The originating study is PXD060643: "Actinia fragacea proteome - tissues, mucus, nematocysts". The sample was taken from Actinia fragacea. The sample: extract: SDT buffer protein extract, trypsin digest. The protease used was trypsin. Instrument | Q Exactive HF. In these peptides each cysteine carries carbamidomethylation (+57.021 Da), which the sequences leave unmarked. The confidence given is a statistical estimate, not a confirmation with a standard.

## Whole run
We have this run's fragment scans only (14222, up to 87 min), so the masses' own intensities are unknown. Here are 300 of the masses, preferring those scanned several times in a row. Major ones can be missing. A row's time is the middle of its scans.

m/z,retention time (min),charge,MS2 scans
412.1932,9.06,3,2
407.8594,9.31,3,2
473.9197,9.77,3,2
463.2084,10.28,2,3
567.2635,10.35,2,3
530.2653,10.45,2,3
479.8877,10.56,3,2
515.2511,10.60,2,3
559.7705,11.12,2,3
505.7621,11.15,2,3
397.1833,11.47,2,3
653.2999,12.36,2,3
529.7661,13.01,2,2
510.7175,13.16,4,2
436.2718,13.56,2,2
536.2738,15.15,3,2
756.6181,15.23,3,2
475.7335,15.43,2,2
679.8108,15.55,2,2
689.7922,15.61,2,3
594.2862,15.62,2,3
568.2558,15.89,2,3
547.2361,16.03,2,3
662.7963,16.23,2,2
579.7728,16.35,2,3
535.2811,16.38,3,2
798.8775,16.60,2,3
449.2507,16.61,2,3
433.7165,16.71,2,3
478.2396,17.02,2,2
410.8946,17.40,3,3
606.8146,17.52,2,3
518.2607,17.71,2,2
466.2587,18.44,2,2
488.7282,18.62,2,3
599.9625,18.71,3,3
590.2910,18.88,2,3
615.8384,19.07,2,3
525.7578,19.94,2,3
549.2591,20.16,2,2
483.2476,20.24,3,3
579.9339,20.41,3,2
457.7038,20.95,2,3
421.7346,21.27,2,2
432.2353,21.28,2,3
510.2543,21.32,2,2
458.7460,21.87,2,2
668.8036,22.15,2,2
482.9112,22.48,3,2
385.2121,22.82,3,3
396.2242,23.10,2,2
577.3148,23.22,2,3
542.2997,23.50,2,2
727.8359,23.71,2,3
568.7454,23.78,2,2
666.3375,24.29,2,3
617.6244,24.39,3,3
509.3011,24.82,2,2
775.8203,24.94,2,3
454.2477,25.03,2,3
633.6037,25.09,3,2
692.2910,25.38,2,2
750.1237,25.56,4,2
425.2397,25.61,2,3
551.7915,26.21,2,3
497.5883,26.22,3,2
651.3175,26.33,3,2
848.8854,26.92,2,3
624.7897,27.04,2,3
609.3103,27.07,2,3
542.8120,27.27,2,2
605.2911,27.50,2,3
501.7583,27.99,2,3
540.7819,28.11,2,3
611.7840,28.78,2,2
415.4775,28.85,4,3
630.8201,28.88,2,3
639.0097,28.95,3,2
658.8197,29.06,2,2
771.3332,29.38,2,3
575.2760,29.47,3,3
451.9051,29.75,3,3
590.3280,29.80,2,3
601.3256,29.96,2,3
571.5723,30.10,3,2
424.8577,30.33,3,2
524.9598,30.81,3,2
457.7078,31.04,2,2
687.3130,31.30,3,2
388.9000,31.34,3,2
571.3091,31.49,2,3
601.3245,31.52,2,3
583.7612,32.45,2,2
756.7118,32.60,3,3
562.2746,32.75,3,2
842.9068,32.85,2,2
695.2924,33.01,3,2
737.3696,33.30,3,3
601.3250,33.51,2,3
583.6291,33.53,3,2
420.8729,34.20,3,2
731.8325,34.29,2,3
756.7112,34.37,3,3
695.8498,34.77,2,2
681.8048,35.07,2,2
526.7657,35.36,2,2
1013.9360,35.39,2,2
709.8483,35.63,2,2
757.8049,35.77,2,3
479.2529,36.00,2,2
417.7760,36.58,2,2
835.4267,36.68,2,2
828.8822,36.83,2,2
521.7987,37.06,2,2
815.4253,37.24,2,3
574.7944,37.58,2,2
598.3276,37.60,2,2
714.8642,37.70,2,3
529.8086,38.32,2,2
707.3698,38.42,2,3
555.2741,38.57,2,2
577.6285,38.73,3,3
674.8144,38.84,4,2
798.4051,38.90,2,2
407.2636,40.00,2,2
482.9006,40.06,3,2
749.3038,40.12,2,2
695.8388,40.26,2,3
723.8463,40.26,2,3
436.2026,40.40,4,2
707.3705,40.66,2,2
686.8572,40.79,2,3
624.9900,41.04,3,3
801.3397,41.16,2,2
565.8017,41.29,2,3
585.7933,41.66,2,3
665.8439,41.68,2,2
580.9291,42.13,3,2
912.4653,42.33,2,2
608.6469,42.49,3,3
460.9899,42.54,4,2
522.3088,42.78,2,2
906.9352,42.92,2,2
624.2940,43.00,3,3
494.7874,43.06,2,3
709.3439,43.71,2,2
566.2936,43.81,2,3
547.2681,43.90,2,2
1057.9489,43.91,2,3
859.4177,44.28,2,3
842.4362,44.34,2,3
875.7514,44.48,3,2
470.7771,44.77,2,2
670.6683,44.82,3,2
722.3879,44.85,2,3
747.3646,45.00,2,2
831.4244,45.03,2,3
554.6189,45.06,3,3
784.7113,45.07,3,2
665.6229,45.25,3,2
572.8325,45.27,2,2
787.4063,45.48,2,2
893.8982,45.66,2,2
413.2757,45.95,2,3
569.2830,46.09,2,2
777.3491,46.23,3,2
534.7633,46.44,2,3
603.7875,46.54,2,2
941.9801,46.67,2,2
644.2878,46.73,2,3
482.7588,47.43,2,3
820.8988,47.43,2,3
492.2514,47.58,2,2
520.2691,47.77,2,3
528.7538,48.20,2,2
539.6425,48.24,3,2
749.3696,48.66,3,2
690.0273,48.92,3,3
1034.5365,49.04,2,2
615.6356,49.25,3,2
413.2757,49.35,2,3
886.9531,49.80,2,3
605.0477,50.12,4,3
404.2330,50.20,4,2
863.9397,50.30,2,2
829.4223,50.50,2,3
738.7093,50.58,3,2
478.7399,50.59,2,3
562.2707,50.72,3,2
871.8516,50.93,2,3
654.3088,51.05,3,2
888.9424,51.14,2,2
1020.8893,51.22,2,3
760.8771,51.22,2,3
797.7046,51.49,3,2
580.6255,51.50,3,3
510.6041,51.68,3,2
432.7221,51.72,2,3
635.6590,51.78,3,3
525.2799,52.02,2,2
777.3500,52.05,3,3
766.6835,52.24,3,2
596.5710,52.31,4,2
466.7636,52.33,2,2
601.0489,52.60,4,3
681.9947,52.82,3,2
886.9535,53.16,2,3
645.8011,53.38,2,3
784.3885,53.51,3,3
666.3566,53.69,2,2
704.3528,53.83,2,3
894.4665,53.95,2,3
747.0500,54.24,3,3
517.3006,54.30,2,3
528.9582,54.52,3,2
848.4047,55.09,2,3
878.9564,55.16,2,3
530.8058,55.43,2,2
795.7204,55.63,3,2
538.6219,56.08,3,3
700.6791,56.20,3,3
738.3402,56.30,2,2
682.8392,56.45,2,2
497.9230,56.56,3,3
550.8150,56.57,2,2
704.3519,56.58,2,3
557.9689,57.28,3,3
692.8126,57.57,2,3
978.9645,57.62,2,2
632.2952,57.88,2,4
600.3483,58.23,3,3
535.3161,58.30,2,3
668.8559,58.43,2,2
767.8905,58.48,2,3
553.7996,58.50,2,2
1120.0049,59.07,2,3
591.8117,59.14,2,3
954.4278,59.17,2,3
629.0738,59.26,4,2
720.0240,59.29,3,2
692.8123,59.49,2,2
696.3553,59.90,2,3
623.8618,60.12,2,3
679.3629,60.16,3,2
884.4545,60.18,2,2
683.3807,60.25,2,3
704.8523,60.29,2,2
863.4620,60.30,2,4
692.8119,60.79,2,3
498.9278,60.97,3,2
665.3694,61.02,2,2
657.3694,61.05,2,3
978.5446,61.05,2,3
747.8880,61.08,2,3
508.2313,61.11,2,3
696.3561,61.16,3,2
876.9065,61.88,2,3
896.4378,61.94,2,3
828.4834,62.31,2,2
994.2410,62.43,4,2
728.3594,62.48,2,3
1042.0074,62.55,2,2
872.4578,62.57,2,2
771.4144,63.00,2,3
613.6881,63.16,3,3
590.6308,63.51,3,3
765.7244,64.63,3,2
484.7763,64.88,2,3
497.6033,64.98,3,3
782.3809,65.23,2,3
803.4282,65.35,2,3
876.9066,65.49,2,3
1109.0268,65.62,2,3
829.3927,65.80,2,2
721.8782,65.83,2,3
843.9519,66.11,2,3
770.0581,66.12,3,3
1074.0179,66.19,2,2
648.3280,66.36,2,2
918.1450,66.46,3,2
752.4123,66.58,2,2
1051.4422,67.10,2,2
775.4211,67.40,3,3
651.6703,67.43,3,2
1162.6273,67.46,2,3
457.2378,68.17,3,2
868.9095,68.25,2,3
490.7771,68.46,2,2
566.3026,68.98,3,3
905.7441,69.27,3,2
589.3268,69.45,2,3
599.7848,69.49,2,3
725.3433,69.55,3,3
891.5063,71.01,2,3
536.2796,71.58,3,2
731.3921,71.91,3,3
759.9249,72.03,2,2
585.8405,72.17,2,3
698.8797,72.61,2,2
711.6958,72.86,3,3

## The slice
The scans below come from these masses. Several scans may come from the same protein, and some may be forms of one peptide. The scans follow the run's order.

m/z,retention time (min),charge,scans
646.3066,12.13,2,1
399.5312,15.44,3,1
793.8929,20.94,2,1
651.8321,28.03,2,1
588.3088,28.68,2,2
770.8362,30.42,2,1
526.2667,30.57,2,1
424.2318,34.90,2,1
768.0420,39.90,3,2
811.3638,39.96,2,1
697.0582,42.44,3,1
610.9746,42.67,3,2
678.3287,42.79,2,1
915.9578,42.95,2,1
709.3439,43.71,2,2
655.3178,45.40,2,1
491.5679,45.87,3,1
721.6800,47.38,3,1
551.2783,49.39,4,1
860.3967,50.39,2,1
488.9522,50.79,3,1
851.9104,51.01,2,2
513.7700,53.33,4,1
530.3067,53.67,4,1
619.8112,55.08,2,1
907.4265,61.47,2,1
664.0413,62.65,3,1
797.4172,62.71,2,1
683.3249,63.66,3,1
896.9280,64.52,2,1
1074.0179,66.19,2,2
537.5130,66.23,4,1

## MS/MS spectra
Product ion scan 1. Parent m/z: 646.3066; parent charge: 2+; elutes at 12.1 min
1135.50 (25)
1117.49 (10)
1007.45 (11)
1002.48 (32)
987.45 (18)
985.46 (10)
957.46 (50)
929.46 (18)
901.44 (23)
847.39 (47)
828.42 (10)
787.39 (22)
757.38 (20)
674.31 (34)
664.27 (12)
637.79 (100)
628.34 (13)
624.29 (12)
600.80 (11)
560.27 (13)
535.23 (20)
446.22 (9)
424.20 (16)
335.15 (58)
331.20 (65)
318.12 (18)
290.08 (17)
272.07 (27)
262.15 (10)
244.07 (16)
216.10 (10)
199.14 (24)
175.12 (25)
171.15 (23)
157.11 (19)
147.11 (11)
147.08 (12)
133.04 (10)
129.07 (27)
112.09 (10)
Peaks accounted for:
m/z 112.09: immonium R-NH3
m/z 133.04: immonium C(cam)
m/z 157.11: y1-H2O
m/z 175.12: y1
m/z 272.07: internal EC-H2O
m/z 290.08: internal EC
m/z 318.12: y2-NH3
m/z 335.15: y2
m/z 535.23: y4
m/z 628.34: b5
m/z 637.79: precursor-NH3++
m/z 664.27: y5
m/z 757.38: b6
m/z 828.42: b7
m/z 929.46: a8
m/z 957.46: b8
m/z 1007.45: y8
m/z 1117.49: b9
m/z 1135.50: y9
Likeliest peptide: RQTLEEAECR, probability 99%

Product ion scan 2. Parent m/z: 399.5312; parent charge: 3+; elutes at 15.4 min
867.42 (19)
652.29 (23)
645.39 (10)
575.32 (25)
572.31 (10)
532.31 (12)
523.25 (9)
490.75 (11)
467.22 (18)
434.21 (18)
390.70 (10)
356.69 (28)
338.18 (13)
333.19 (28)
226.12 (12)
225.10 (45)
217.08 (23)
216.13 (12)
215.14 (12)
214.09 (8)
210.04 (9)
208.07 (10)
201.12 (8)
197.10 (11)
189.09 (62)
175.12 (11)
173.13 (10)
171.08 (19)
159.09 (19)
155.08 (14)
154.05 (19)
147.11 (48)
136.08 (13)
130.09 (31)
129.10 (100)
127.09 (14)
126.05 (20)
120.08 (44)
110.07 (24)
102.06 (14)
Peaks accounted for:
m/z 102.06: immonium E
m/z 120.08: immonium F
m/z 129.10: y1-H2O
m/z 130.09: y1-NH3
m/z 147.11: y1
m/z 189.09: a2
m/z 217.08: b2
m/z 390.70: y6++
m/z 434.21: y7++
m/z 490.75: y8++
m/z 523.25: y4
m/z 652.29: y5
m/z 867.42: y7
Likeliest peptide: SELSKEDFNK, probability 99%

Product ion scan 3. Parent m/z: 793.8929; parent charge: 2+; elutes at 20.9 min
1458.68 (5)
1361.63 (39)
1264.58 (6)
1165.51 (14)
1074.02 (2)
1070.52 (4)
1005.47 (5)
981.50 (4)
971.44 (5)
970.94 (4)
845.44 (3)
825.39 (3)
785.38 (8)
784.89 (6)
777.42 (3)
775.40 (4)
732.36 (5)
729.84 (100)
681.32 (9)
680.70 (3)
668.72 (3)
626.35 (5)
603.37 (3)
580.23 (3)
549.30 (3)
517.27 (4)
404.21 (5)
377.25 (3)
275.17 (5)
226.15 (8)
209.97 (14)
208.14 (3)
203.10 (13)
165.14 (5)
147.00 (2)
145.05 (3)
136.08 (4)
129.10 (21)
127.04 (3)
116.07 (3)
Peaks accounted for:
m/z 208.14: b2-H2O
m/z 226.15: b2
m/z 517.27: y5
m/z 681.32: y12++
m/z 729.84: y13++
m/z 732.36: y7
m/z 784.89: precursor-H2O++
m/z 785.38: precursor-NH3++
m/z 845.44: y8
m/z 1005.47: y9
m/z 1070.52: b9
m/z 1165.51: y10
m/z 1264.58: y11
m/z 1361.63: y12
m/z 1458.68: y13
Likeliest peptide: KPPVCCLTNPSTGR, probability 99%

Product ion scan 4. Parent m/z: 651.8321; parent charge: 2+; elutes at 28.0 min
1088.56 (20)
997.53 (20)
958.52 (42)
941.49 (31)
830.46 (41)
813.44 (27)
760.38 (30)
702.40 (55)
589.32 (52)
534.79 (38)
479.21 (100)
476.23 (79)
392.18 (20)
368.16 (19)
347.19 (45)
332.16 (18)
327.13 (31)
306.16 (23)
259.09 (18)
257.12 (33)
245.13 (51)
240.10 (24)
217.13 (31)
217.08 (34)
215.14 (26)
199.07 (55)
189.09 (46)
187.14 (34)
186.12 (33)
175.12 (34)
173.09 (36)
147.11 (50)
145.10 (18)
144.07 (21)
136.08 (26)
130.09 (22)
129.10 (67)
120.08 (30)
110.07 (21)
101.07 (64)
Peaks accounted for:
m/z 101.07: immonium Q
m/z 129.10: y1-H2O
m/z 130.09: y1-NH3
m/z 147.11: y1
m/z 189.09: a2
m/z 199.07: b2-H2O
m/z 217.08: b2
m/z 257.12: internal QQ
m/z 327.13: b3-H2O
m/z 347.19: y3
m/z 476.23: y4
m/z 534.79: y9-H2O++
m/z 589.32: y5
m/z 702.40: y6
m/z 813.44: y7-NH3
m/z 830.46: y7
m/z 941.49: y8-NH3
m/z 958.52: y8
Likeliest peptide: DTQQQLIEAEK, probability 99%

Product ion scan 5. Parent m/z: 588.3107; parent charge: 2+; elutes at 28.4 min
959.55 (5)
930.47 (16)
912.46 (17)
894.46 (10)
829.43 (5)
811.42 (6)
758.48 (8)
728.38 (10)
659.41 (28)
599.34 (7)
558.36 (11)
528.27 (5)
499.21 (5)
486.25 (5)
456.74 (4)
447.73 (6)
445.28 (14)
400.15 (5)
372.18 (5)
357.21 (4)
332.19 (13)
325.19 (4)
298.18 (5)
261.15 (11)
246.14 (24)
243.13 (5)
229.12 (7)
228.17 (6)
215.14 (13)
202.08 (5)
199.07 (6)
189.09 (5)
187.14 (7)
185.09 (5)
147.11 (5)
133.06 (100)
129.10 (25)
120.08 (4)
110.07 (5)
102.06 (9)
Peaks accounted for:
m/z 102.06: immonium E
m/z 133.06: y1
m/z 187.14: internal TL-CO
m/z 215.14: internal TL
m/z 228.17: b2
m/z 229.12: y2-NH3
m/z 243.13: internal EL
m/z 246.14: y2
m/z 357.21: b3
m/z 372.18: internal EEL
m/z 456.74: b8-H2O++
m/z 486.25: b4
m/z 599.34: b5
m/z 728.38: b6
m/z 811.42: b7-H2O
m/z 829.43: b7
m/z 912.46: b8-H2O
m/z 930.47: b8
Likeliest peptide: VKEELETTLN, probability 99%

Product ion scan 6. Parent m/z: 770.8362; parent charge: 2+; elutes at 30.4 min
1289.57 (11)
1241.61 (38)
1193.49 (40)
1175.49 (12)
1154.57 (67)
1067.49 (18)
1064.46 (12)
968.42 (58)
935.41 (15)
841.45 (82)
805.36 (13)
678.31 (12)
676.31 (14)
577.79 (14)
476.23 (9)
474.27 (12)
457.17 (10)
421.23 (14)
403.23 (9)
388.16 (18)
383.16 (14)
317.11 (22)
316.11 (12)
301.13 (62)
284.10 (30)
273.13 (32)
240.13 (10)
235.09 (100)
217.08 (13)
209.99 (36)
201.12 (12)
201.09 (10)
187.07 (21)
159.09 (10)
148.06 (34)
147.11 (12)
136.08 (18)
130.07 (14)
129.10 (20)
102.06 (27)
Peaks accounted for:
m/z 102.06: immonium E
m/z 136.08: immonium Y
m/z 148.06: y1
m/z 187.07: b2
m/z 217.08: y2-H2O
m/z 235.09: y2
m/z 316.11: b3
m/z 935.41: b8
m/z 1064.46: b9
m/z 1175.49: b10-H2O
m/z 1193.49: b10
Likeliest peptide: ADEAEKQYEEISE, probability 99%

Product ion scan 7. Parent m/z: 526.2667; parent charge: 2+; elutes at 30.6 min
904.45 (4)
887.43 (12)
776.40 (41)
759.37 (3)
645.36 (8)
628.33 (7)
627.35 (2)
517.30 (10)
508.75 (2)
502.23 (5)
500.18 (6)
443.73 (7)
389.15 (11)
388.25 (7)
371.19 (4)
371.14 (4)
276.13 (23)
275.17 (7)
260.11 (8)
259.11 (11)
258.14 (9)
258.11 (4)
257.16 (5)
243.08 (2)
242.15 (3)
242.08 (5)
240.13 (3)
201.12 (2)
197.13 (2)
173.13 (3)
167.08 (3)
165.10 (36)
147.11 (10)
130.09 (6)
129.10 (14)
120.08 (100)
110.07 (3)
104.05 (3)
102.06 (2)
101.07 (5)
Peaks accounted for:
m/z 101.07: immonium Q
m/z 102.06: immonium E
m/z 104.05: immonium M
m/z 120.08: immonium F
m/z 129.10: y1-H2O
m/z 130.09: y1-NH3
m/z 147.11: y1
m/z 242.15: internal LQ
m/z 257.16: y2-H2O
m/z 258.11: internal QE
m/z 258.14: y2-NH3
m/z 259.11: b2-NH3
m/z 260.11: internal QM
m/z 275.17: y2
m/z 276.13: b2
m/z 371.14: internal MQE-H2O
m/z 371.19: internal QEL
m/z 388.25: y3
m/z 389.15: internal MQE
m/z 443.73: y7-H2O++
m/z 502.23: internal MQEL
m/z 517.30: y4
m/z 627.35: y5-H2O
m/z 628.33: y5-NH3
m/z 645.36: y5
m/z 759.37: y6-NH3
m/z 776.40: y6
m/z 887.43: y7-NH3
m/z 904.45: y7
Likeliest peptide: FQMQELQK, probability 99%

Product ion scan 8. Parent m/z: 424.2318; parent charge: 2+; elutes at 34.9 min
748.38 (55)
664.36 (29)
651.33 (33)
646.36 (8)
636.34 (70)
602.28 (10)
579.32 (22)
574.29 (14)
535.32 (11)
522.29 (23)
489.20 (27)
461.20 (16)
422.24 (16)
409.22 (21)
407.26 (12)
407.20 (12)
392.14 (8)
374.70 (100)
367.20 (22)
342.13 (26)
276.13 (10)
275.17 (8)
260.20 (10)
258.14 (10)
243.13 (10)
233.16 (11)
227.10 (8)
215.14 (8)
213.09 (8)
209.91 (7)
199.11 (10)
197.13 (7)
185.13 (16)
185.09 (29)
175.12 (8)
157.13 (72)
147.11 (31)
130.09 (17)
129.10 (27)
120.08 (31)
Peaks accounted for:
m/z 120.08: immonium F
m/z 129.10: y1-H2O
m/z 130.09: y1-NH3
m/z 147.11: y1
m/z 197.13: b2
m/z 260.20: y2
m/z 342.13: internal PED
m/z 374.70: y6++
m/z 392.14: internal EDF
m/z 407.26: y3
m/z 489.20: internal PEDF
m/z 522.29: y4
m/z 602.28: internal PEDFL
m/z 651.33: y5
m/z 748.38: y6
Likeliest peptide: VPEDFLK, probability 99%

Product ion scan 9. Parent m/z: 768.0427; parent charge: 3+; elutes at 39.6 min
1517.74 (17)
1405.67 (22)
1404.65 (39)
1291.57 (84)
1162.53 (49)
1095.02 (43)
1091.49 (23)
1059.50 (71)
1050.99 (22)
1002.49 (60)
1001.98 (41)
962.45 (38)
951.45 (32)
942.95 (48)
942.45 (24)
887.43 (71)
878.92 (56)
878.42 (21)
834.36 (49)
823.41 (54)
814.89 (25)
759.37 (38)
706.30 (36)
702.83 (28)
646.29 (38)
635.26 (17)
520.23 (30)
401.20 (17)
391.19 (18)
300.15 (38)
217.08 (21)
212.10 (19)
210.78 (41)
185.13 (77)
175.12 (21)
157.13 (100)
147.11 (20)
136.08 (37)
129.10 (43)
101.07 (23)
Peaks accounted for:
m/z 101.07: immonium Q
m/z 157.13: a2
m/z 175.12: y1
m/z 185.13: b2
m/z 217.08: internal DT
m/z 300.15: b3
m/z 391.19: y3
m/z 401.20: b4
m/z 520.23: y4
m/z 635.26: y5
m/z 646.29: y11++
m/z 702.83: y12++
m/z 706.30: y6
m/z 759.37: y13++
m/z 814.89: y14-NH3++
m/z 823.41: y14++
m/z 834.36: y7
m/z 878.42: y15-H2O++
m/z 878.92: y15-NH3++
m/z 887.43: y15++
m/z 942.45: y16-H2O++
m/z 942.95: y16-NH3++
m/z 951.45: y16++
m/z 962.45: y8
m/z 1001.98: y17++
m/z 1050.99: y18-NH3++
m/z 1059.50: y18++
m/z 1091.49: y9
m/z 1095.02: y19++
m/z 1162.53: y10
m/z 1291.57: y11
m/z 1404.65: y12
m/z 1517.74: y13
Likeliest peptide: LADTQQQLIEAEKQADESER, probability 99%

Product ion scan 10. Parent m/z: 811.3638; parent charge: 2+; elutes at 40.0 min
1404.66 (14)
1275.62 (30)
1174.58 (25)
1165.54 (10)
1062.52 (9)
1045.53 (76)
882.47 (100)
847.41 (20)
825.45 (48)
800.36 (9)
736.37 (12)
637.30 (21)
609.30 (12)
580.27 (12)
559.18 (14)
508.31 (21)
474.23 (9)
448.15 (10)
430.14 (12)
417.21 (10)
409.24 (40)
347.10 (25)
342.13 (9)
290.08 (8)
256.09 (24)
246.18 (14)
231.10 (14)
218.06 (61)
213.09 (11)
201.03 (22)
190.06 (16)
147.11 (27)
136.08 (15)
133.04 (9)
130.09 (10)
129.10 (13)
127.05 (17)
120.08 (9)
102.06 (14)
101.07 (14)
Peaks accounted for:
m/z 102.06: immonium E
m/z 129.10: y1-H2O
m/z 130.09: y1-NH3
m/z 133.04: immonium C(cam)
m/z 136.08: immonium Y
m/z 147.11: y1
m/z 190.06: a2
m/z 213.09: internal ET-H2O
m/z 218.06: b2
m/z 231.10: internal ET
m/z 246.18: y2
m/z 290.08: internal CE
m/z 347.10: b3
m/z 409.24: y3
m/z 417.21: internal PGYV
m/z 430.14: b4-H2O
m/z 448.15: b4
m/z 508.31: y4
m/z 559.18: b5-H2O
m/z 580.27: internal PGYVY
m/z 825.45: y7
m/z 882.47: y8
m/z 1045.53: y9
m/z 1174.58: y10
m/z 1275.62: y11
m/z 1404.66: y12
Likeliest peptide: GCETEYGPGYVYVK, probability 99%

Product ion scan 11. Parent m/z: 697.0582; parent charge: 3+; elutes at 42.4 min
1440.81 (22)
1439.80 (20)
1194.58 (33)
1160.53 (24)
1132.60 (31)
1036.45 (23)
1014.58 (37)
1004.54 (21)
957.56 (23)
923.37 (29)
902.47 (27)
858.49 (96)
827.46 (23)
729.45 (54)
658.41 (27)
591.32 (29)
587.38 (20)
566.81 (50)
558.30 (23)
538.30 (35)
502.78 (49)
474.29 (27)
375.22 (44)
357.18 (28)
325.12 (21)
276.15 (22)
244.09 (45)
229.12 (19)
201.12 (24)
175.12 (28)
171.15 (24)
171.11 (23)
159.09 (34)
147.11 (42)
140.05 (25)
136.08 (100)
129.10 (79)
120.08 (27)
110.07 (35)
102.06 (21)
Peaks accounted for:
m/z 102.06: immonium E
m/z 110.07: immonium H
m/z 129.10: y1-H2O
m/z 147.11: y1
m/z 201.12: internal VE-CO
m/z 229.12: internal VE
m/z 244.09: internal EN
m/z 276.15: y2
m/z 357.18: internal AGVE
m/z 375.22: y3
m/z 474.29: y4
m/z 502.78: b9++
m/z 538.30: b10++
m/z 558.30: b11-NH3++
m/z 566.81: b11++
m/z 587.38: y5
m/z 658.41: y6
m/z 729.45: y7
m/z 858.49: y8
m/z 957.56: y9
m/z 1004.54: b9
m/z 1014.58: y10
m/z 1132.60: b11
Likeliest peptide: KPLHTIAENAGVEAALVVEK, probability 99%

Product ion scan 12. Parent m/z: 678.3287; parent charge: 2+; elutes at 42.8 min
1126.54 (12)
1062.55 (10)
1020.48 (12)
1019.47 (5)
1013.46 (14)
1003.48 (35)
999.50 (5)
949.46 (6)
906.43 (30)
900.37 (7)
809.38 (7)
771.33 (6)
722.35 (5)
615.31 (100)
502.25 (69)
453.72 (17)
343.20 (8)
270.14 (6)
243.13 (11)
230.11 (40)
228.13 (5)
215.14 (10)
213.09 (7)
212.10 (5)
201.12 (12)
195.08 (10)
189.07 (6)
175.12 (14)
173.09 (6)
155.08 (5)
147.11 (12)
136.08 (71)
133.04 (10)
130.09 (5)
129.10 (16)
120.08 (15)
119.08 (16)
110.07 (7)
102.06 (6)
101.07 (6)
Peaks accounted for:
m/z 101.07: immonium Q
m/z 102.06: immonium E
m/z 120.08: immonium F
m/z 129.10: y1-H2O
m/z 130.09: y1-NH3
m/z 147.11: y1
m/z 212.10: b2-H2O
m/z 213.09: b2-NH3
m/z 230.11: b2
m/z 343.20: b3
m/z 771.33: y6
m/z 900.37: y7
m/z 949.46: y8-CH4SO
m/z 1013.46: y8
m/z 1062.55: y9-CH4SO
m/z 1126.54: y9
Likeliest peptide: TQILEM(ox)FDTNK, probability 99%

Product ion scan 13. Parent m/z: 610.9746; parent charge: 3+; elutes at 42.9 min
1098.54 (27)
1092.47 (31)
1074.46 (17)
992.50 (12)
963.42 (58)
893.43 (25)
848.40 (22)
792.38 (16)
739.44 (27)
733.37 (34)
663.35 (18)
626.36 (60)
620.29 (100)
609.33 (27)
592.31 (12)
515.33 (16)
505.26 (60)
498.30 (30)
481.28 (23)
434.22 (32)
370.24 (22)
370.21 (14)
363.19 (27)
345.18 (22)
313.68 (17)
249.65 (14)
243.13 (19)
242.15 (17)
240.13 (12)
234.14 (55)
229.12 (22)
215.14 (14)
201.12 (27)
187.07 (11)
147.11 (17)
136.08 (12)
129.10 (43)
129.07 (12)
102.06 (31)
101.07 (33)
Peaks accounted for:
m/z 101.07: immonium Q
m/z 102.06: immonium E
m/z 129.10: y1-H2O
m/z 147.11: y1
m/z 187.07: internal DA
m/z 201.12: internal DL-CO
m/z 215.14: internal LE-CO
m/z 229.12: internal DL
m/z 234.14: y2
m/z 240.13: b2-NH3
m/z 242.15: internal QL
m/z 243.13: internal LE
m/z 249.65: b4++
m/z 313.68: b5++
m/z 345.18: y3-H2O
m/z 363.19: y3
m/z 370.21: internal QLQ
m/z 370.24: b3
m/z 434.22: y4
m/z 481.28: b4-NH3
m/z 498.30: b4
m/z 505.26: y5
m/z 609.33: b5-NH3
m/z 620.29: y6
m/z 626.36: b5
m/z 733.37: y7
m/z 739.44: b6
m/z 848.40: y8
m/z 963.42: y9
m/z 1074.46: y10-H2O
m/z 1092.47: y10
m/z 1098.54: b9
Likeliest peptide: KQLQQLEDDLDAAESK, probability 99%

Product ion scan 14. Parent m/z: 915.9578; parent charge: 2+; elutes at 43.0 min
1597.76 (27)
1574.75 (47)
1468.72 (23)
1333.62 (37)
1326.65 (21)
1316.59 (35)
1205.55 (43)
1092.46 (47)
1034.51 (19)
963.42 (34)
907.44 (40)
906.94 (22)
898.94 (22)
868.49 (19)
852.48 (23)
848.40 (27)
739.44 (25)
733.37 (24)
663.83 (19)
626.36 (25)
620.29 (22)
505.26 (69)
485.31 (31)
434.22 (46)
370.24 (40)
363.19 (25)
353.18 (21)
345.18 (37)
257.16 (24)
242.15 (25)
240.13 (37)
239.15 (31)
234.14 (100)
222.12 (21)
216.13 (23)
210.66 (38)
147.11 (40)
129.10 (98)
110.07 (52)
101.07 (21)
Same neutral mass as scan 13, at another charge and at about the same time. The peaks in common include scan 13's y3, y4, y5, y6, y7, y8, y9 and y10.
Peaks accounted for:
m/z 101.07: immonium Q
m/z 129.10: y1-H2O
m/z 147.11: y1
m/z 216.13: y2-H2O
m/z 234.14: y2
m/z 239.15: b2-H2O
m/z 240.13: b2-NH3
m/z 242.15: internal QL
m/z 257.16: b2
m/z 345.18: y3-H2O
m/z 363.19: y3
m/z 370.24: b3
m/z 434.22: y4
m/z 505.26: y5
m/z 620.29: y6
m/z 626.36: b5
m/z 663.83: b11++
m/z 733.37: y7
m/z 739.44: b6
m/z 848.40: y8
m/z 868.49: b7
m/z 906.94: precursor-H2O++
m/z 907.44: precursor-NH3++
m/z 963.42: y9
m/z 1092.46: y10
m/z 1205.55: y11
m/z 1326.65: b11
m/z 1468.72: b13
m/z 1574.75: y14
m/z 1597.76: b14
Likeliest peptide: KQLQQLEDDLDAAESK, probability 99%

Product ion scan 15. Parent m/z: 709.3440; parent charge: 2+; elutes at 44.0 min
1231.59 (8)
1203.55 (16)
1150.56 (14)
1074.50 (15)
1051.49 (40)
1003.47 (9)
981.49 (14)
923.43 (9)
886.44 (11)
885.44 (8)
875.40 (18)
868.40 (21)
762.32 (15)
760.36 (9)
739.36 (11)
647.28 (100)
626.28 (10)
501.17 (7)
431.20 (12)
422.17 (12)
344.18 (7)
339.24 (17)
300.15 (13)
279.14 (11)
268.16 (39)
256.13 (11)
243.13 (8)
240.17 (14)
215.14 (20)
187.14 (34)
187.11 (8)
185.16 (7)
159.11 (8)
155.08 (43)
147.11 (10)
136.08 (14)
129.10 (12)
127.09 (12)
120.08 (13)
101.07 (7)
Peaks accounted for:
m/z 101.07: immonium Q
m/z 187.14: a2
m/z 215.14: b2
m/z 344.18: b3
m/z 762.32: y6
m/z 875.40: y7
m/z 1003.47: y8
m/z 1074.50: y9
m/z 1203.55: y10
Likeliest peptide: TLEAQLEEAEER, probability 90%

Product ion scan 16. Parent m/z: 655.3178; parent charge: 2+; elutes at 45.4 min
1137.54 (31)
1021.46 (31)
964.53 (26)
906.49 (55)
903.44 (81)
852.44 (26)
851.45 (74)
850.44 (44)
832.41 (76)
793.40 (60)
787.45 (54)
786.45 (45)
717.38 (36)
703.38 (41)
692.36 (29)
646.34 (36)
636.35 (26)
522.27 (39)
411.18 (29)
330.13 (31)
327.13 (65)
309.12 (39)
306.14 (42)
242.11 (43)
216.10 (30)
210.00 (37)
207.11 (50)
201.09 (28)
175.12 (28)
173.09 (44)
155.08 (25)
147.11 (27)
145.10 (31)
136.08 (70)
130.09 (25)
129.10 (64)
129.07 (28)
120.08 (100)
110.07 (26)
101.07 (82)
Peaks accounted for:
m/z 120.08: immonium F
m/z 129.10: y1-H2O
m/z 130.09: y1-NH3
m/z 145.10: a2
m/z 147.11: y1
m/z 155.08: b2-H2O
m/z 173.09: b2
m/z 242.11: b3-H2O
m/z 306.14: internal SFA
m/z 646.34: y6
m/z 717.38: y7
m/z 832.41: y8
m/z 903.44: y9
m/z 1137.54: y11
Likeliest peptide: ATSFADAAADLEK, probability 99%

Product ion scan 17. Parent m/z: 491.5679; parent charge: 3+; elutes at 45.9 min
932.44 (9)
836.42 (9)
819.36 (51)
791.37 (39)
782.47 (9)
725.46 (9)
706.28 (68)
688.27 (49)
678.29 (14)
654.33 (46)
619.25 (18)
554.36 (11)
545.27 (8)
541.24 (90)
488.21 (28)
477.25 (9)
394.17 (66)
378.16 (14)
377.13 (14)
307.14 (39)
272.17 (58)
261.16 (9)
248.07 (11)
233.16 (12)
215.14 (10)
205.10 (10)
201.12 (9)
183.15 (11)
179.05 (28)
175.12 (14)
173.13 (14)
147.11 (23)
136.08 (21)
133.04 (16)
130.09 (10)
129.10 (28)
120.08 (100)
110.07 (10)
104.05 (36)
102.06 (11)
Peaks accounted for:
m/z 102.06: immonium E
m/z 104.05: immonium M
m/z 120.08: immonium F
m/z 129.10: y1-H2O
m/z 130.09: y1-NH3
m/z 133.04: immonium C(cam)
m/z 147.11: y1
m/z 173.13: internal SL-CO
m/z 201.12: internal SL
m/z 233.16: internal LF-CO
m/z 248.07: internal SC
m/z 261.16: internal LF
m/z 307.14: y2
m/z 394.17: y3
m/z 488.21: b4
m/z 541.24: y4
m/z 619.25: b5
m/z 654.33: y5
m/z 678.29: a6
m/z 688.27: b6-H2O
m/z 706.28: b6
m/z 791.37: a7
m/z 819.36: b7
m/z 932.44: b8
Likeliest peptide: SRDEMSLLFSCK, probability 99%

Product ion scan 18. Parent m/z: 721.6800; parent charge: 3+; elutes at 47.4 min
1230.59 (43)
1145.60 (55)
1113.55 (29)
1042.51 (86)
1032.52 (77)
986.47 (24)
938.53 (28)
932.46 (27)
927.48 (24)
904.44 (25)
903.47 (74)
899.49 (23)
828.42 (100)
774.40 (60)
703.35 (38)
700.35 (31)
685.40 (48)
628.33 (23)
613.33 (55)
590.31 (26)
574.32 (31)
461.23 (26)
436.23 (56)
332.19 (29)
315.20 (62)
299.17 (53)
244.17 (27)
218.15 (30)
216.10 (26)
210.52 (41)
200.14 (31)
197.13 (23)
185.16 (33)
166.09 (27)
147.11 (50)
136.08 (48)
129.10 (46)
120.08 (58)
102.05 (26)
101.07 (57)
Peaks accounted for:
m/z 101.07: immonium Q
m/z 102.05: immonium E
m/z 120.08: b2-NH3++
m/z 129.10: y1-H2O
m/z 147.11: y1
m/z 200.14: y2-H2O
m/z 218.15: y2
m/z 332.19: y3
m/z 461.23: y4
m/z 574.32: y5
m/z 613.33: b5
m/z 774.40: y7
m/z 828.42: b7
m/z 899.49: a8
m/z 927.48: b8
m/z 986.47: y9-CH4SO
m/z 1042.51: b9
m/z 1113.55: b10
Likeliest peptide: VRDLESQVDAM(ox)EAELENAK, probability 99%

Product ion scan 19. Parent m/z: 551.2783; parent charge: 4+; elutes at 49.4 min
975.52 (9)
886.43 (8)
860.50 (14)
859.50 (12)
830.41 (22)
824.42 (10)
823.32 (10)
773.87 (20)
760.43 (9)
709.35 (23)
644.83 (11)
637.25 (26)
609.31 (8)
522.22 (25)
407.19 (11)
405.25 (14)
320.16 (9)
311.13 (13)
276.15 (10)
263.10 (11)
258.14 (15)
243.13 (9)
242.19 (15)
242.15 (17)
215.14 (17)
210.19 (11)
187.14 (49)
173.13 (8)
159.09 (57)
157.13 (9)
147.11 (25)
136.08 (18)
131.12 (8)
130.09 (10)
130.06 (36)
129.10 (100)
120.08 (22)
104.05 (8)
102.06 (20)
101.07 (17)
Peaks accounted for:
m/z 101.07: immonium Q
m/z 102.06: immonium E
m/z 129.10: y1-H2O
m/z 130.09: y1-NH3
m/z 147.11: y1
m/z 187.14: a2
m/z 215.14: b2
m/z 258.14: y2-NH3
m/z 609.31: y10++
m/z 644.83: y11++
m/z 709.35: y12++
m/z 773.87: y13++
m/z 830.41: y14++
Likeliest peptide: TLEAQLEEAEERAEKAEQK, probability 90%

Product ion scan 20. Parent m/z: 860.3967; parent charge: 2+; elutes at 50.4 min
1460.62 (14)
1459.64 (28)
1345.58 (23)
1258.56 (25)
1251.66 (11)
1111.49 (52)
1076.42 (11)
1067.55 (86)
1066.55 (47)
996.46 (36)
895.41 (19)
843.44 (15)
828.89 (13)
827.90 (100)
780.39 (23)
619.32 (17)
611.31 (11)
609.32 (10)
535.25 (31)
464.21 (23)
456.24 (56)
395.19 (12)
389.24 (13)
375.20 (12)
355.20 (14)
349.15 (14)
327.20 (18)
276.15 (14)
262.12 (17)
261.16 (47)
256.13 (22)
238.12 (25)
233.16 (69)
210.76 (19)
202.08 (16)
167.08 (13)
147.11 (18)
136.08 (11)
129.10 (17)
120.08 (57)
Peaks accounted for:
m/z 120.08: immonium F
m/z 129.10: y1-H2O
m/z 136.08: immonium Y
m/z 147.11: y1
m/z 202.08: internal NS
m/z 233.16: a2
m/z 261.16: b2
m/z 262.12: internal FN
m/z 276.15: y2
m/z 349.15: internal FNS
m/z 375.20: b3
m/z 389.24: y3
m/z 609.32: y5
m/z 780.39: y7
m/z 895.41: y8
m/z 996.46: y9
m/z 1258.56: y11
m/z 1345.58: y12
m/z 1459.64: y13
Likeliest peptide: IFNSFDTDGNGYIEK, probability 99%

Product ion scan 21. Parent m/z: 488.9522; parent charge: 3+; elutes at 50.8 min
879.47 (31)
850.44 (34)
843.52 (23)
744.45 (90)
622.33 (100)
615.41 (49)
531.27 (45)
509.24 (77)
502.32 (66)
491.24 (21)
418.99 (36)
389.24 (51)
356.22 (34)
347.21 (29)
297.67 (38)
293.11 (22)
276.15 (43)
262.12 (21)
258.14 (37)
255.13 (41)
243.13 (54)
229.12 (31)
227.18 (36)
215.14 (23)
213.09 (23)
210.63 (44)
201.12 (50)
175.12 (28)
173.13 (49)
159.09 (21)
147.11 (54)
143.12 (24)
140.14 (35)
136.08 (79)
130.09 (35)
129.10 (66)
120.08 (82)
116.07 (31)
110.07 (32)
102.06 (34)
Peaks accounted for:
m/z 102.06: immonium E
m/z 110.07: immonium H
m/z 129.10: y1-H2O
m/z 130.09: y1-NH3
m/z 147.11: y1
m/z 201.12: internal DI-CO
m/z 215.14: internal EL-CO
m/z 227.18: internal LL
m/z 229.12: internal DI
m/z 243.13: internal EL
m/z 255.13: b5++
m/z 258.14: y2-H2O
m/z 276.15: y2
m/z 356.22: internal ELL
m/z 389.24: y3
m/z 491.24: b5-H2O
m/z 502.32: y4
m/z 509.24: b5
m/z 615.41: y5
m/z 622.33: b6
m/z 744.45: y6
m/z 843.52: y7
m/z 850.44: b8
Likeliest peptide: KGHADIVELLLEK, probability 99%

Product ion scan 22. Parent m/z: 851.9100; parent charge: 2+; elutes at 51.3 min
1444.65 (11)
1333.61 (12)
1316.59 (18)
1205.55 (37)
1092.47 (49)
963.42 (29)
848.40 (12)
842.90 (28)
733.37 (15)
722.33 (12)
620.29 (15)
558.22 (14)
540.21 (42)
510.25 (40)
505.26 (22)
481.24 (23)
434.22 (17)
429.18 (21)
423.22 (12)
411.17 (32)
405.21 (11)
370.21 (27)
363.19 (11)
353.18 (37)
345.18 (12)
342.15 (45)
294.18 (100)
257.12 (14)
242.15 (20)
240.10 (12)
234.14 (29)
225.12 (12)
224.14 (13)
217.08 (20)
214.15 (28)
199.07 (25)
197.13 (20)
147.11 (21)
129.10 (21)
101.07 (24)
Against scan 14, the neutral mass is about 128.10 Da lighter. The peaks in common include that scan's y4, y5, y6, y7, y8, y9, y10 and y11. Moved by the same mass: that scan's b3 to 242.15 (b2 here).
Peaks accounted for:
m/z 101.07: a1
m/z 129.10: y1-H2O
m/z 147.11: y1
m/z 199.07: internal ES-H2O
m/z 214.15: a2
m/z 217.08: internal ES
m/z 224.14: b2-H2O
m/z 225.12: b2-NH3
m/z 234.14: y2
m/z 242.15: b2
m/z 257.12: internal QQ
m/z 345.18: y3-H2O
m/z 353.18: b3-NH3
m/z 363.19: y3
m/z 370.21: b3
m/z 434.22: y4
m/z 481.24: b4-NH3
m/z 505.26: y5
m/z 620.29: y6
m/z 722.33: y13-H2O++
m/z 733.37: y7
m/z 842.90: precursor-H2O++
m/z 848.40: y8
m/z 963.42: y9
m/z 1092.47: y10
m/z 1205.55: y11
m/z 1316.59: y12-NH3
m/z 1333.61: y12
m/z 1444.65: y13-NH3
Likeliest peptide: QLQQLEDDLDAAESK, probability 99%

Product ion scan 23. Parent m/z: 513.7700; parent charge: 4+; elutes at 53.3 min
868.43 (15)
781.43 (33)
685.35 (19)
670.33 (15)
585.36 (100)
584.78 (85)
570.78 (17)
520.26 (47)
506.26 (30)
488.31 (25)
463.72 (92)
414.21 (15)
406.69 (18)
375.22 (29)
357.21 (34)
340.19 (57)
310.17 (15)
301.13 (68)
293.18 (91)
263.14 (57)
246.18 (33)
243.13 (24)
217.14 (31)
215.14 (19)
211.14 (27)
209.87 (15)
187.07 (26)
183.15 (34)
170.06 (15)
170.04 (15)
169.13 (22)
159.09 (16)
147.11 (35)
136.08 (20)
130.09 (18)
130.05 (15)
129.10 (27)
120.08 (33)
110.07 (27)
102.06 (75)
Peaks accounted for:
m/z 102.06: immonium E
m/z 110.07: immonium H
m/z 120.08: immonium F
m/z 129.10: y1-H2O
m/z 130.09: y1-NH3
m/z 136.08: immonium Y
m/z 147.11: y1
m/z 183.15: internal PI-CO
m/z 187.07: internal GE
m/z 211.14: internal PI
m/z 215.14: internal IE-CO
m/z 243.13: internal IE
m/z 246.18: y2
m/z 293.18: y5++
m/z 301.13: b2
m/z 340.19: internal EPI
m/z 357.21: y3-H2O
m/z 375.22: y3
m/z 406.69: b6++
m/z 414.21: b3
m/z 463.72: b7++
m/z 488.31: y4
m/z 520.26: b8++
m/z 584.78: b9++
m/z 585.36: y5
Likeliest peptide: YHLNFHNIEIGEPIEVK, probability 99%

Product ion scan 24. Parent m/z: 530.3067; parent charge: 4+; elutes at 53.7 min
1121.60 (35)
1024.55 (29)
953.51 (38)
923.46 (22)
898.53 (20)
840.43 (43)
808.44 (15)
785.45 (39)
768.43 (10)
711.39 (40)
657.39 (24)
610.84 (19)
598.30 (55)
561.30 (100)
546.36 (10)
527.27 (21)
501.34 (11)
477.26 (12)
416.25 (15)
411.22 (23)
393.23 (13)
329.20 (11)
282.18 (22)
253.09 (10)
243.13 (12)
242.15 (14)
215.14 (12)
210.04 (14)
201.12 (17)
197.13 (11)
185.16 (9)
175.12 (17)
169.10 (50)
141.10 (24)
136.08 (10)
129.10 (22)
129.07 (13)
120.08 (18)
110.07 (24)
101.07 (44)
Peaks accounted for:
m/z 101.07: immonium Q
m/z 110.07: immonium H
m/z 141.10: internal PA-CO
m/z 169.10: internal PA
m/z 175.12: y1
m/z 197.13: internal VP
m/z 201.12: internal IS
m/z 215.14: internal LE-CO
m/z 242.15: internal IQ
m/z 243.13: internal LE
m/z 282.18: internal PAL
m/z 329.20: b6++
m/z 393.23: b7++
m/z 411.22: internal PALE
m/z 416.25: b4
m/z 477.26: y8++
m/z 527.27: y4
m/z 561.30: y10++
m/z 598.30: y5
m/z 610.84: y11++
m/z 657.39: b6
m/z 711.39: y6
m/z 768.43: b7-NH3
m/z 785.45: b7
m/z 840.43: y7
m/z 898.53: b8
m/z 953.51: y8
m/z 1024.55: y9
m/z 1121.60: y10
Likeliest peptide: KISSIQQIVPALELANTHR, probability 99%

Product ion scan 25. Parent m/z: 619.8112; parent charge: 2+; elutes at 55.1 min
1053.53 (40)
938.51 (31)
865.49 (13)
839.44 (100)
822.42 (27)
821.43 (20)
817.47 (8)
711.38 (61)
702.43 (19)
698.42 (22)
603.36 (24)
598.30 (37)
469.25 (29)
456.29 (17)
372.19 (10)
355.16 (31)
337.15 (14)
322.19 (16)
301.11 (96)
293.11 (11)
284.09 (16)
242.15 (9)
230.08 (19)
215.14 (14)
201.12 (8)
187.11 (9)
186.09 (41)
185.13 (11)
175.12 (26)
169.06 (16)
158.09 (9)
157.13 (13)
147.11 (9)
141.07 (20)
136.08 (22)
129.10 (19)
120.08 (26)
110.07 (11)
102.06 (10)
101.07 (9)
Peaks accounted for:
m/z 101.07: immonium Q
m/z 102.06: immonium E
m/z 120.08: immonium F
m/z 158.09: a2
m/z 169.06: b2-NH3
m/z 175.12: y1
m/z 186.09: b2
m/z 230.08: internal ND
m/z 242.15: internal QL
m/z 284.09: b3-NH3
m/z 301.11: b3
m/z 322.19: y2
m/z 469.25: y3
m/z 598.30: y4
m/z 711.38: y5
m/z 821.43: y6-H2O
m/z 822.42: y6-NH3
m/z 839.44: y6
m/z 938.51: y7
m/z 1053.53: y8
Likeliest peptide: ANDVQLEFFR, probability 99%

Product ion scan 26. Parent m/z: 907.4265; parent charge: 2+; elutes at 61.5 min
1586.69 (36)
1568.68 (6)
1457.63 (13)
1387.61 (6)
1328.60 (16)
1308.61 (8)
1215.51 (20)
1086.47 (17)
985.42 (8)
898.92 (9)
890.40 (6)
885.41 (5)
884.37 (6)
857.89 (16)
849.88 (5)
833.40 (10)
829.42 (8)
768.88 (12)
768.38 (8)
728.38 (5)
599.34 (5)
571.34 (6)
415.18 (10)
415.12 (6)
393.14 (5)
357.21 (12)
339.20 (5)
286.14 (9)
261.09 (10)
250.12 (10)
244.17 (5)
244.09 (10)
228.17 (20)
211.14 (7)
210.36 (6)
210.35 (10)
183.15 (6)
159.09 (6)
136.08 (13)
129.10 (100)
Against scan 5, this peptide measures about 638.23 Da heavier. Shared peaks include scan 5's b2, b3, b5, b6 and b7. Shifted by that mass: that scan's y2 to 884.37 (y7 here).
Peaks accounted for:
m/z 211.14: b2-NH3
m/z 228.17: b2
m/z 244.09: internal NE
m/z 261.09: y2-H2O
m/z 339.20: b3-H2O
m/z 357.21: b3
m/z 393.14: y3
m/z 571.34: a5
m/z 599.34: b5
m/z 728.38: b6
m/z 768.38: b13++
m/z 768.88: b13++ M+1
m/z 829.42: b7
m/z 857.89: y14++
m/z 884.37: y7
m/z 898.92: precursor-NH3++
m/z 985.42: y8
m/z 1086.47: y9
m/z 1215.51: y10
m/z 1308.61: b11
m/z 1328.60: y11
m/z 1457.63: y12
m/z 1568.68: y13-H2O
m/z 1586.69: y13
Likeliest peptide: VKEELETTLNELNEM, carrying a sodium ion in place of a proton (+21.982 Da) at an undetermined site, probability 90%

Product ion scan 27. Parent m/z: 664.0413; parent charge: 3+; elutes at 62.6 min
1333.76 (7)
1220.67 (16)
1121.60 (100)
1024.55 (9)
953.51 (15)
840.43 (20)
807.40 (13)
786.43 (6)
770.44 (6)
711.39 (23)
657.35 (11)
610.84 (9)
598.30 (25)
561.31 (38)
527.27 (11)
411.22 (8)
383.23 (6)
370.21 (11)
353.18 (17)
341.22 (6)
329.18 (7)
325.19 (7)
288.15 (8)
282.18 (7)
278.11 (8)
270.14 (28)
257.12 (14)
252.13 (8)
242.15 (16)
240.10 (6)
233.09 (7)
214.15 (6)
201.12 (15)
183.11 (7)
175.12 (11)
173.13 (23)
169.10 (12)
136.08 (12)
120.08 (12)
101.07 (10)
Compared with scan 24, this peptide measures about 128.10 Da lighter. Recurring here: that scan's y5, y6, y7, y8, y9, y10, y10++ and y11++. Moved by the same mass: that scan's b4 to 288.15 (b3 here), b7 to 657.35 (b6 here), b8 to 770.44 (b7 here).
Peaks accounted for:
m/z 101.07: immonium Q
m/z 169.10: internal PA
m/z 173.13: a2
m/z 175.12: y1
m/z 183.11: b2-H2O
m/z 201.12: b2
m/z 214.15: internal IQ-CO
m/z 242.15: internal IQ
m/z 257.12: internal QQ
m/z 270.14: b3-H2O
m/z 282.18: internal PAL
m/z 288.15: b3
m/z 329.18: internal SIQ
m/z 341.22: internal QIV
m/z 370.21: internal IQQ
m/z 383.23: b4-H2O
m/z 411.22: internal PALE
m/z 527.27: y4
m/z 561.31: y10++
m/z 598.30: y5
m/z 610.84: y11++
m/z 657.35: b6
m/z 711.39: y6
m/z 770.44: b7
m/z 786.43: y14-H2O++
m/z 840.43: y7
m/z 953.51: y8
m/z 1024.55: y9
m/z 1121.60: y10
m/z 1220.67: y11
m/z 1333.76: y12
Likeliest peptide: ISSIQQIVPALELANTHR, probability 99%

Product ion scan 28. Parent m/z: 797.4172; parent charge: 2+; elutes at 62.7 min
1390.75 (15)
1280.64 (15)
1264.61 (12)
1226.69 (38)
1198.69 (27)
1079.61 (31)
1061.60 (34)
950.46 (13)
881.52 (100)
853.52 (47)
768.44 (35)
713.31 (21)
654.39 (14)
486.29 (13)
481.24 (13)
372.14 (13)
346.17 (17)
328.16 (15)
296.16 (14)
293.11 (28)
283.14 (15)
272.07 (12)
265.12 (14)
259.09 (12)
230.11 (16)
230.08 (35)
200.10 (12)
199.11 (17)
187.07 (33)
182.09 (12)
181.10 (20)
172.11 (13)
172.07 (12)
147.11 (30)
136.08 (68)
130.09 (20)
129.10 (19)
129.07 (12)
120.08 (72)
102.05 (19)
Peaks accounted for:
m/z 102.05: immonium E
m/z 120.08: immonium F
m/z 136.08: immonium Y
m/z 181.10: internal PT-H2O
m/z 187.07: y2-H2O
m/z 199.11: internal PT
m/z 230.08: internal DN
m/z 265.12: internal YE-CO
m/z 293.11: internal YE
m/z 328.16: internal PTF-H2O
m/z 346.17: internal PTF
m/z 654.39: b6
m/z 713.31: y6
m/z 768.44: b7
m/z 853.52: a8
m/z 881.52: b8
m/z 1061.60: b10-H2O
m/z 1079.61: b10
m/z 1198.69: a11
m/z 1226.69: b11
Likeliest peptide: RVILGDNLPTFYEG, probability 90%

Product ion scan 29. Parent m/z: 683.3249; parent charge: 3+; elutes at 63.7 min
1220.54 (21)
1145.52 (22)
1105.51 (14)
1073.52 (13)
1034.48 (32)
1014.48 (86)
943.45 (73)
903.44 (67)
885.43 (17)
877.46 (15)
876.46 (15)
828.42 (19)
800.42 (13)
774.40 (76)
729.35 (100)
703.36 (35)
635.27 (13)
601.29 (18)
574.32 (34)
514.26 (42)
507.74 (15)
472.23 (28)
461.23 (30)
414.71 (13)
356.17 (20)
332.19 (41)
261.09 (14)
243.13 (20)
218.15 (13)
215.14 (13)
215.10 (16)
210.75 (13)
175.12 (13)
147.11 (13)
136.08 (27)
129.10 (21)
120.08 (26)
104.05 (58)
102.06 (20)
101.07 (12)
Compared with scan 18, this peptide measures about 115.07 Da lighter. The peaks in common include that scan's y1, y2, y3, y4, y5 and y7.
Peaks accounted for:
m/z 101.07: immonium Q
m/z 102.06: immonium E
m/z 104.05: immonium M
m/z 129.10: y1-H2O
m/z 147.11: y1
m/z 215.10: internal VD
m/z 215.14: internal LE-CO
m/z 218.15: y2
m/z 243.13: internal LE
m/z 261.09: internal ME
m/z 332.19: y3
m/z 356.17: b6-H2O++
m/z 414.71: b7++
m/z 461.23: y4
m/z 472.23: b8++
m/z 507.74: b9++
m/z 514.26: b4
m/z 574.32: y5
m/z 601.29: b5
m/z 703.36: y6
m/z 729.35: b6
m/z 774.40: y7
m/z 800.42: a7
m/z 828.42: b7
m/z 885.43: y8-H2O
m/z 903.44: y8
m/z 943.45: b8
m/z 1014.48: b9
m/z 1034.48: y9
m/z 1105.51: y10
m/z 1145.52: b10
m/z 1220.54: y11
Likeliest peptide: RDLESQVDAMEAELENAK, probability 99%

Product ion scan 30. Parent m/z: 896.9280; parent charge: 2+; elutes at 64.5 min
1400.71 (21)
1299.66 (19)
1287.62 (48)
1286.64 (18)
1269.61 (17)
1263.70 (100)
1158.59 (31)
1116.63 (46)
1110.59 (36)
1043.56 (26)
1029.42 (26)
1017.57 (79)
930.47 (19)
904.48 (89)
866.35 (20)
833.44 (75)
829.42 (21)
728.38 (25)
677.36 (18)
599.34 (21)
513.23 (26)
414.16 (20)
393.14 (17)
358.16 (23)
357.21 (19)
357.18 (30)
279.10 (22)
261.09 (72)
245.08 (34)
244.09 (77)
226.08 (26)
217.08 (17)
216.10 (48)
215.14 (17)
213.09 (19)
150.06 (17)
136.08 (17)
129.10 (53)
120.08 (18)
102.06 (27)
Against scan 26, this peptide measures about 21.00 Da lighter. The peaks in common include that scan's b3, b5, b6, b7 and y3. Moved by the same mass: scan 26's b11 to 1287.62.
Peaks accounted for:
m/z 102.06: immonium E
m/z 150.06: y1
m/z 261.09: y2-H2O
m/z 279.10: y2
m/z 357.18: internal ELN
m/z 357.21: b3
m/z 358.16: internal LN(deam)E
m/z 393.14: y3
m/z 599.34: b5
m/z 728.38: b6
m/z 829.42: b7
m/z 930.47: b8
m/z 1043.56: b9
m/z 1158.59: b10
m/z 1269.61: b11-H2O
m/z 1287.62: b11
m/z 1400.71: b12
Likeliest peptide: VKEELETTLN(deam)ELNEM, probability 99%

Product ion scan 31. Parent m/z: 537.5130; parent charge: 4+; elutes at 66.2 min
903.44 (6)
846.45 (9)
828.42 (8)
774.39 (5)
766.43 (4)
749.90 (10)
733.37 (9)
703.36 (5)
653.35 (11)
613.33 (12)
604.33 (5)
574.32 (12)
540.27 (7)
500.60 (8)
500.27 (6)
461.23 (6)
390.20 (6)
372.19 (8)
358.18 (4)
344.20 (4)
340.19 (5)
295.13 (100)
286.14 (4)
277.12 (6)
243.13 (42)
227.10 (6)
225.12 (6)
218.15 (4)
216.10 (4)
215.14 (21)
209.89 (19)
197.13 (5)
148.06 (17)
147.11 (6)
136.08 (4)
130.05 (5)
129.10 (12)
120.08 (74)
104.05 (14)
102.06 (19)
Compared with scan 18, this peptide measures about 16.00 Da lighter. The peaks in common include scan 18's b5, b7, y1, y2, y4, y5 and y7.
Peaks accounted for:
m/z 102.06: immonium E
m/z 104.05: immonium M
m/z 120.08: b2-NH3++
m/z 129.10: y1-H2O
m/z 147.11: y1
m/z 218.15: y2
m/z 286.14: internal VDA
m/z 461.23: y4
m/z 574.32: y5
m/z 613.33: b5
m/z 703.36: y6
m/z 774.39: y7
m/z 828.42: b7
m/z 903.44: y8
Likeliest peptide: VRDLESQVDAMEAELENAK, probability 99%

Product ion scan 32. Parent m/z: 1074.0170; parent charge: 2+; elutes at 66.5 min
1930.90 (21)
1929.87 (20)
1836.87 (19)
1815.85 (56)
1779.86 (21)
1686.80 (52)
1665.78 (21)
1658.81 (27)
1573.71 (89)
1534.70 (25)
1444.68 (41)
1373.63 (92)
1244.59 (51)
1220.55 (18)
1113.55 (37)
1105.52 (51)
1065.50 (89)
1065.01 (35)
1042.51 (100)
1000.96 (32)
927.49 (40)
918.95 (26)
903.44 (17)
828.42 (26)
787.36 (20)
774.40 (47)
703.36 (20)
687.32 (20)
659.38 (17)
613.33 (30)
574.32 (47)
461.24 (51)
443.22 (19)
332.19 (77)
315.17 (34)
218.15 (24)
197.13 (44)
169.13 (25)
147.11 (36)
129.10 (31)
The same neutral mass as scan 31, in a different charge state and at about the same time. The peaks in common include that scan's b7, y1, y2, y4, y5, y6, y7 and y8.
Peaks accounted for:
m/z 129.10: y1-H2O
m/z 147.11: y1
m/z 218.15: y2
m/z 315.17: y3-NH3
m/z 332.19: y3
m/z 443.22: y4-H2O
m/z 461.24: y4
m/z 574.32: y5
m/z 613.33: b5
m/z 687.32: b12++
m/z 703.36: y6
m/z 774.40: y7
m/z 787.36: b14++
m/z 828.42: b7
m/z 903.44: y8
m/z 927.49: b8
m/z 1000.96: b18++
m/z 1042.51: b9
m/z 1065.01: precursor-H2O++
m/z 1065.50: precursor-NH3++
m/z 1105.52: y10
m/z 1113.55: b10
m/z 1220.55: y11
m/z 1244.59: b11
m/z 1373.63: b12
m/z 1444.68: b13
m/z 1534.70: y14
m/z 1573.71: b14
m/z 1658.81: a15
m/z 1686.80: b15
m/z 1815.85: b16
m/z 1929.87: b17
Likeliest peptide: VRDLESQVDAMEAELENAK, probability 99%

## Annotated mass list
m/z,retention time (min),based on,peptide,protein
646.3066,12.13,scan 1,RQTLEEAECR,Tropomyosin-like (A0A6P8IPS3)
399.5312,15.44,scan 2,SELSKEDFNK,Calbindin-32-like isoform X1 (A0A6P8J2P9)
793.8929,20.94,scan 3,KPPVCCLTNPSTGR,Uncharacterized protein LOC116293621 (A0A6P8HKN2)
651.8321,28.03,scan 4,DTQQQLIEAEK,Tropomyosin-like (A0A6P8IPS3)
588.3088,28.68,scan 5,VKEELETTLN,Tropomyosin-like (A0A6P8IPS3)
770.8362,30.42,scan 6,ADEAEKQYEEISE,Tropomyosin-like (A0A6P8IPS3)
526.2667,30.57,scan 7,FQMQELQK,Calbindin-32-like isoform X1 (A0A6P8J2P9)
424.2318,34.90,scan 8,VPEDFLK,L-dopachrome isomerase (A0A6P8HG44)
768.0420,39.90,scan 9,LADTQQQLIEAEKQADESER,Tropomyosin-like (A0A6P8IPS3)
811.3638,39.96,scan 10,GCETEYGPGYVYVK,Uncharacterized protein LOC116293621 (A0A6P8HKN2)
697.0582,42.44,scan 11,KPLHTIAENAGVEAALVVEK,"60 kDa heat shock protein, mitochondrial-like (A0A6P8HZE9)"
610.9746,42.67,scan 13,KQLQQLEDDLDAAESK,Tropomyosin-like (A0A6P8IPS3)
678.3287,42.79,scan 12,TQILEM(ox)FDTNK,Calbindin-32-like isoform X1 (A0A6P8J2P9)
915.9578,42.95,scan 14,KQLQQLEDDLDAAESK,Tropomyosin-like (A0A6P8IPS3)
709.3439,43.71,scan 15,TLEAQLEEAEER,Tropomyosin-like (A0A6P8IPS3)
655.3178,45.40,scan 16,ATSFADAAADLEK,Peroxin-19 (A0A6P8HUJ7)
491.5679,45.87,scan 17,SRDEMSLLFSCK,Calbindin-32-like isoform X1 (A0A6P8J2P9)
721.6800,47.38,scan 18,VRDLESQVDAM(ox)EAELENAK,Tropomyosin-like (A0A6P8IPS3)
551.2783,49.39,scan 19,TLEAQLEEAEERAEKAEQK,Tropomyosin-like (A0A6P8IPS3)
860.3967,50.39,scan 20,IFNSFDTDGNGYIEK,Calbindin-32-like isoform X1 (A0A6P8J2P9)
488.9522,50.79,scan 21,KGHADIVELLLEK,Osteoclast-stimulating factor 1 (A0A6P8I444)
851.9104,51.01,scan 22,QLQQLEDDLDAAESK,Tropomyosin-like (A0A6P8IPS3)
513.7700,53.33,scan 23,YHLNFHNIEIGEPIEVK,Proteasome subunit beta (A0A6P8I584)
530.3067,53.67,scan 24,KISSIQQIVPALELANTHR,"60 kDa heat shock protein, mitochondrial-like (A0A6P8HZE9)"
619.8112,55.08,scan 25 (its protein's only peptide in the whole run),ANDVQLEFFR,Dolichyl-diphosphooligosaccharide--protein glycosyltransferase 48 kDa subunit (A0A6P8HLG9) (rests on one peptide)
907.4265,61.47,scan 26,"VKEELETTLNELNEM, carrying a sodium ion in place of a proton (+21.982 Da) at an undetermined site",Tropomyosin-like (A0A6P8IPS3)
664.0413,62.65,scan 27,ISSIQQIVPALELANTHR,"60 kDa heat shock protein, mitochondrial-like (A0A6P8HZE9)"
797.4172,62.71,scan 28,RVILGDNLPTFYEG,Proteasome subunit beta (A0A6P8I584)
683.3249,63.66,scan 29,RDLESQVDAMEAELENAK,Tropomyosin-like (A0A6P8IPS3)
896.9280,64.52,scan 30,VKEELETTLN(deam)ELNEM,Tropomyosin-like (A0A6P8IPS3)
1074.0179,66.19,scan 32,VRDLESQVDAMEAELENAK,Tropomyosin-like (A0A6P8IPS3)
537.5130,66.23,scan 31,VRDLESQVDAMEAELENAK,Tropomyosin-like (A0A6P8IPS3)

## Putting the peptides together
- Scans 1, 4, 5, 6, 9, 13, 14, 15, 18, 19, 22, 26, 29, 30, 31 and 32: 12 peptides of Tropomyosin-like (LOC116303629, A0A6P8IPS3, Actinia tenebrosa). These scans cover residues 12-21, 48-83, 113-125, 185-222 and 228-242 of its 242 residues.
- Scans 2, 7, 12, 17 and 20: 5 peptides of Calbindin-32-like isoform X1 (LOC116306424, A0A6P8J2P9, Actinia tenebrosa). These scans cover residues 19-33, 76-83, 189-198, 243-253 and 258-269 of its 269 residues.
- Scans 3 and 10: 2 peptides of Uncharacterized protein LOC116293621 (LOC116293621, A0A6P8HKN2, Actinia tenebrosa). These scans cover residues 153-166 and 189-202 of its 220 residues.
- Scans 11, 24 and 27: 3 peptides of 60 kDa heat shock protein, mitochondrial-like (LOC116296731, A0A6P8HZE9, Actinia tenebrosa). These scans cover residues 259-277 and 483-502 of its 585 residues.
- Scans 23 and 28: 2 peptides of Proteasome subunit beta (LOC116299225, A0A6P8I584, Actinia tenebrosa). These scans cover residues 89-105 and 215-228 of its 228 residues.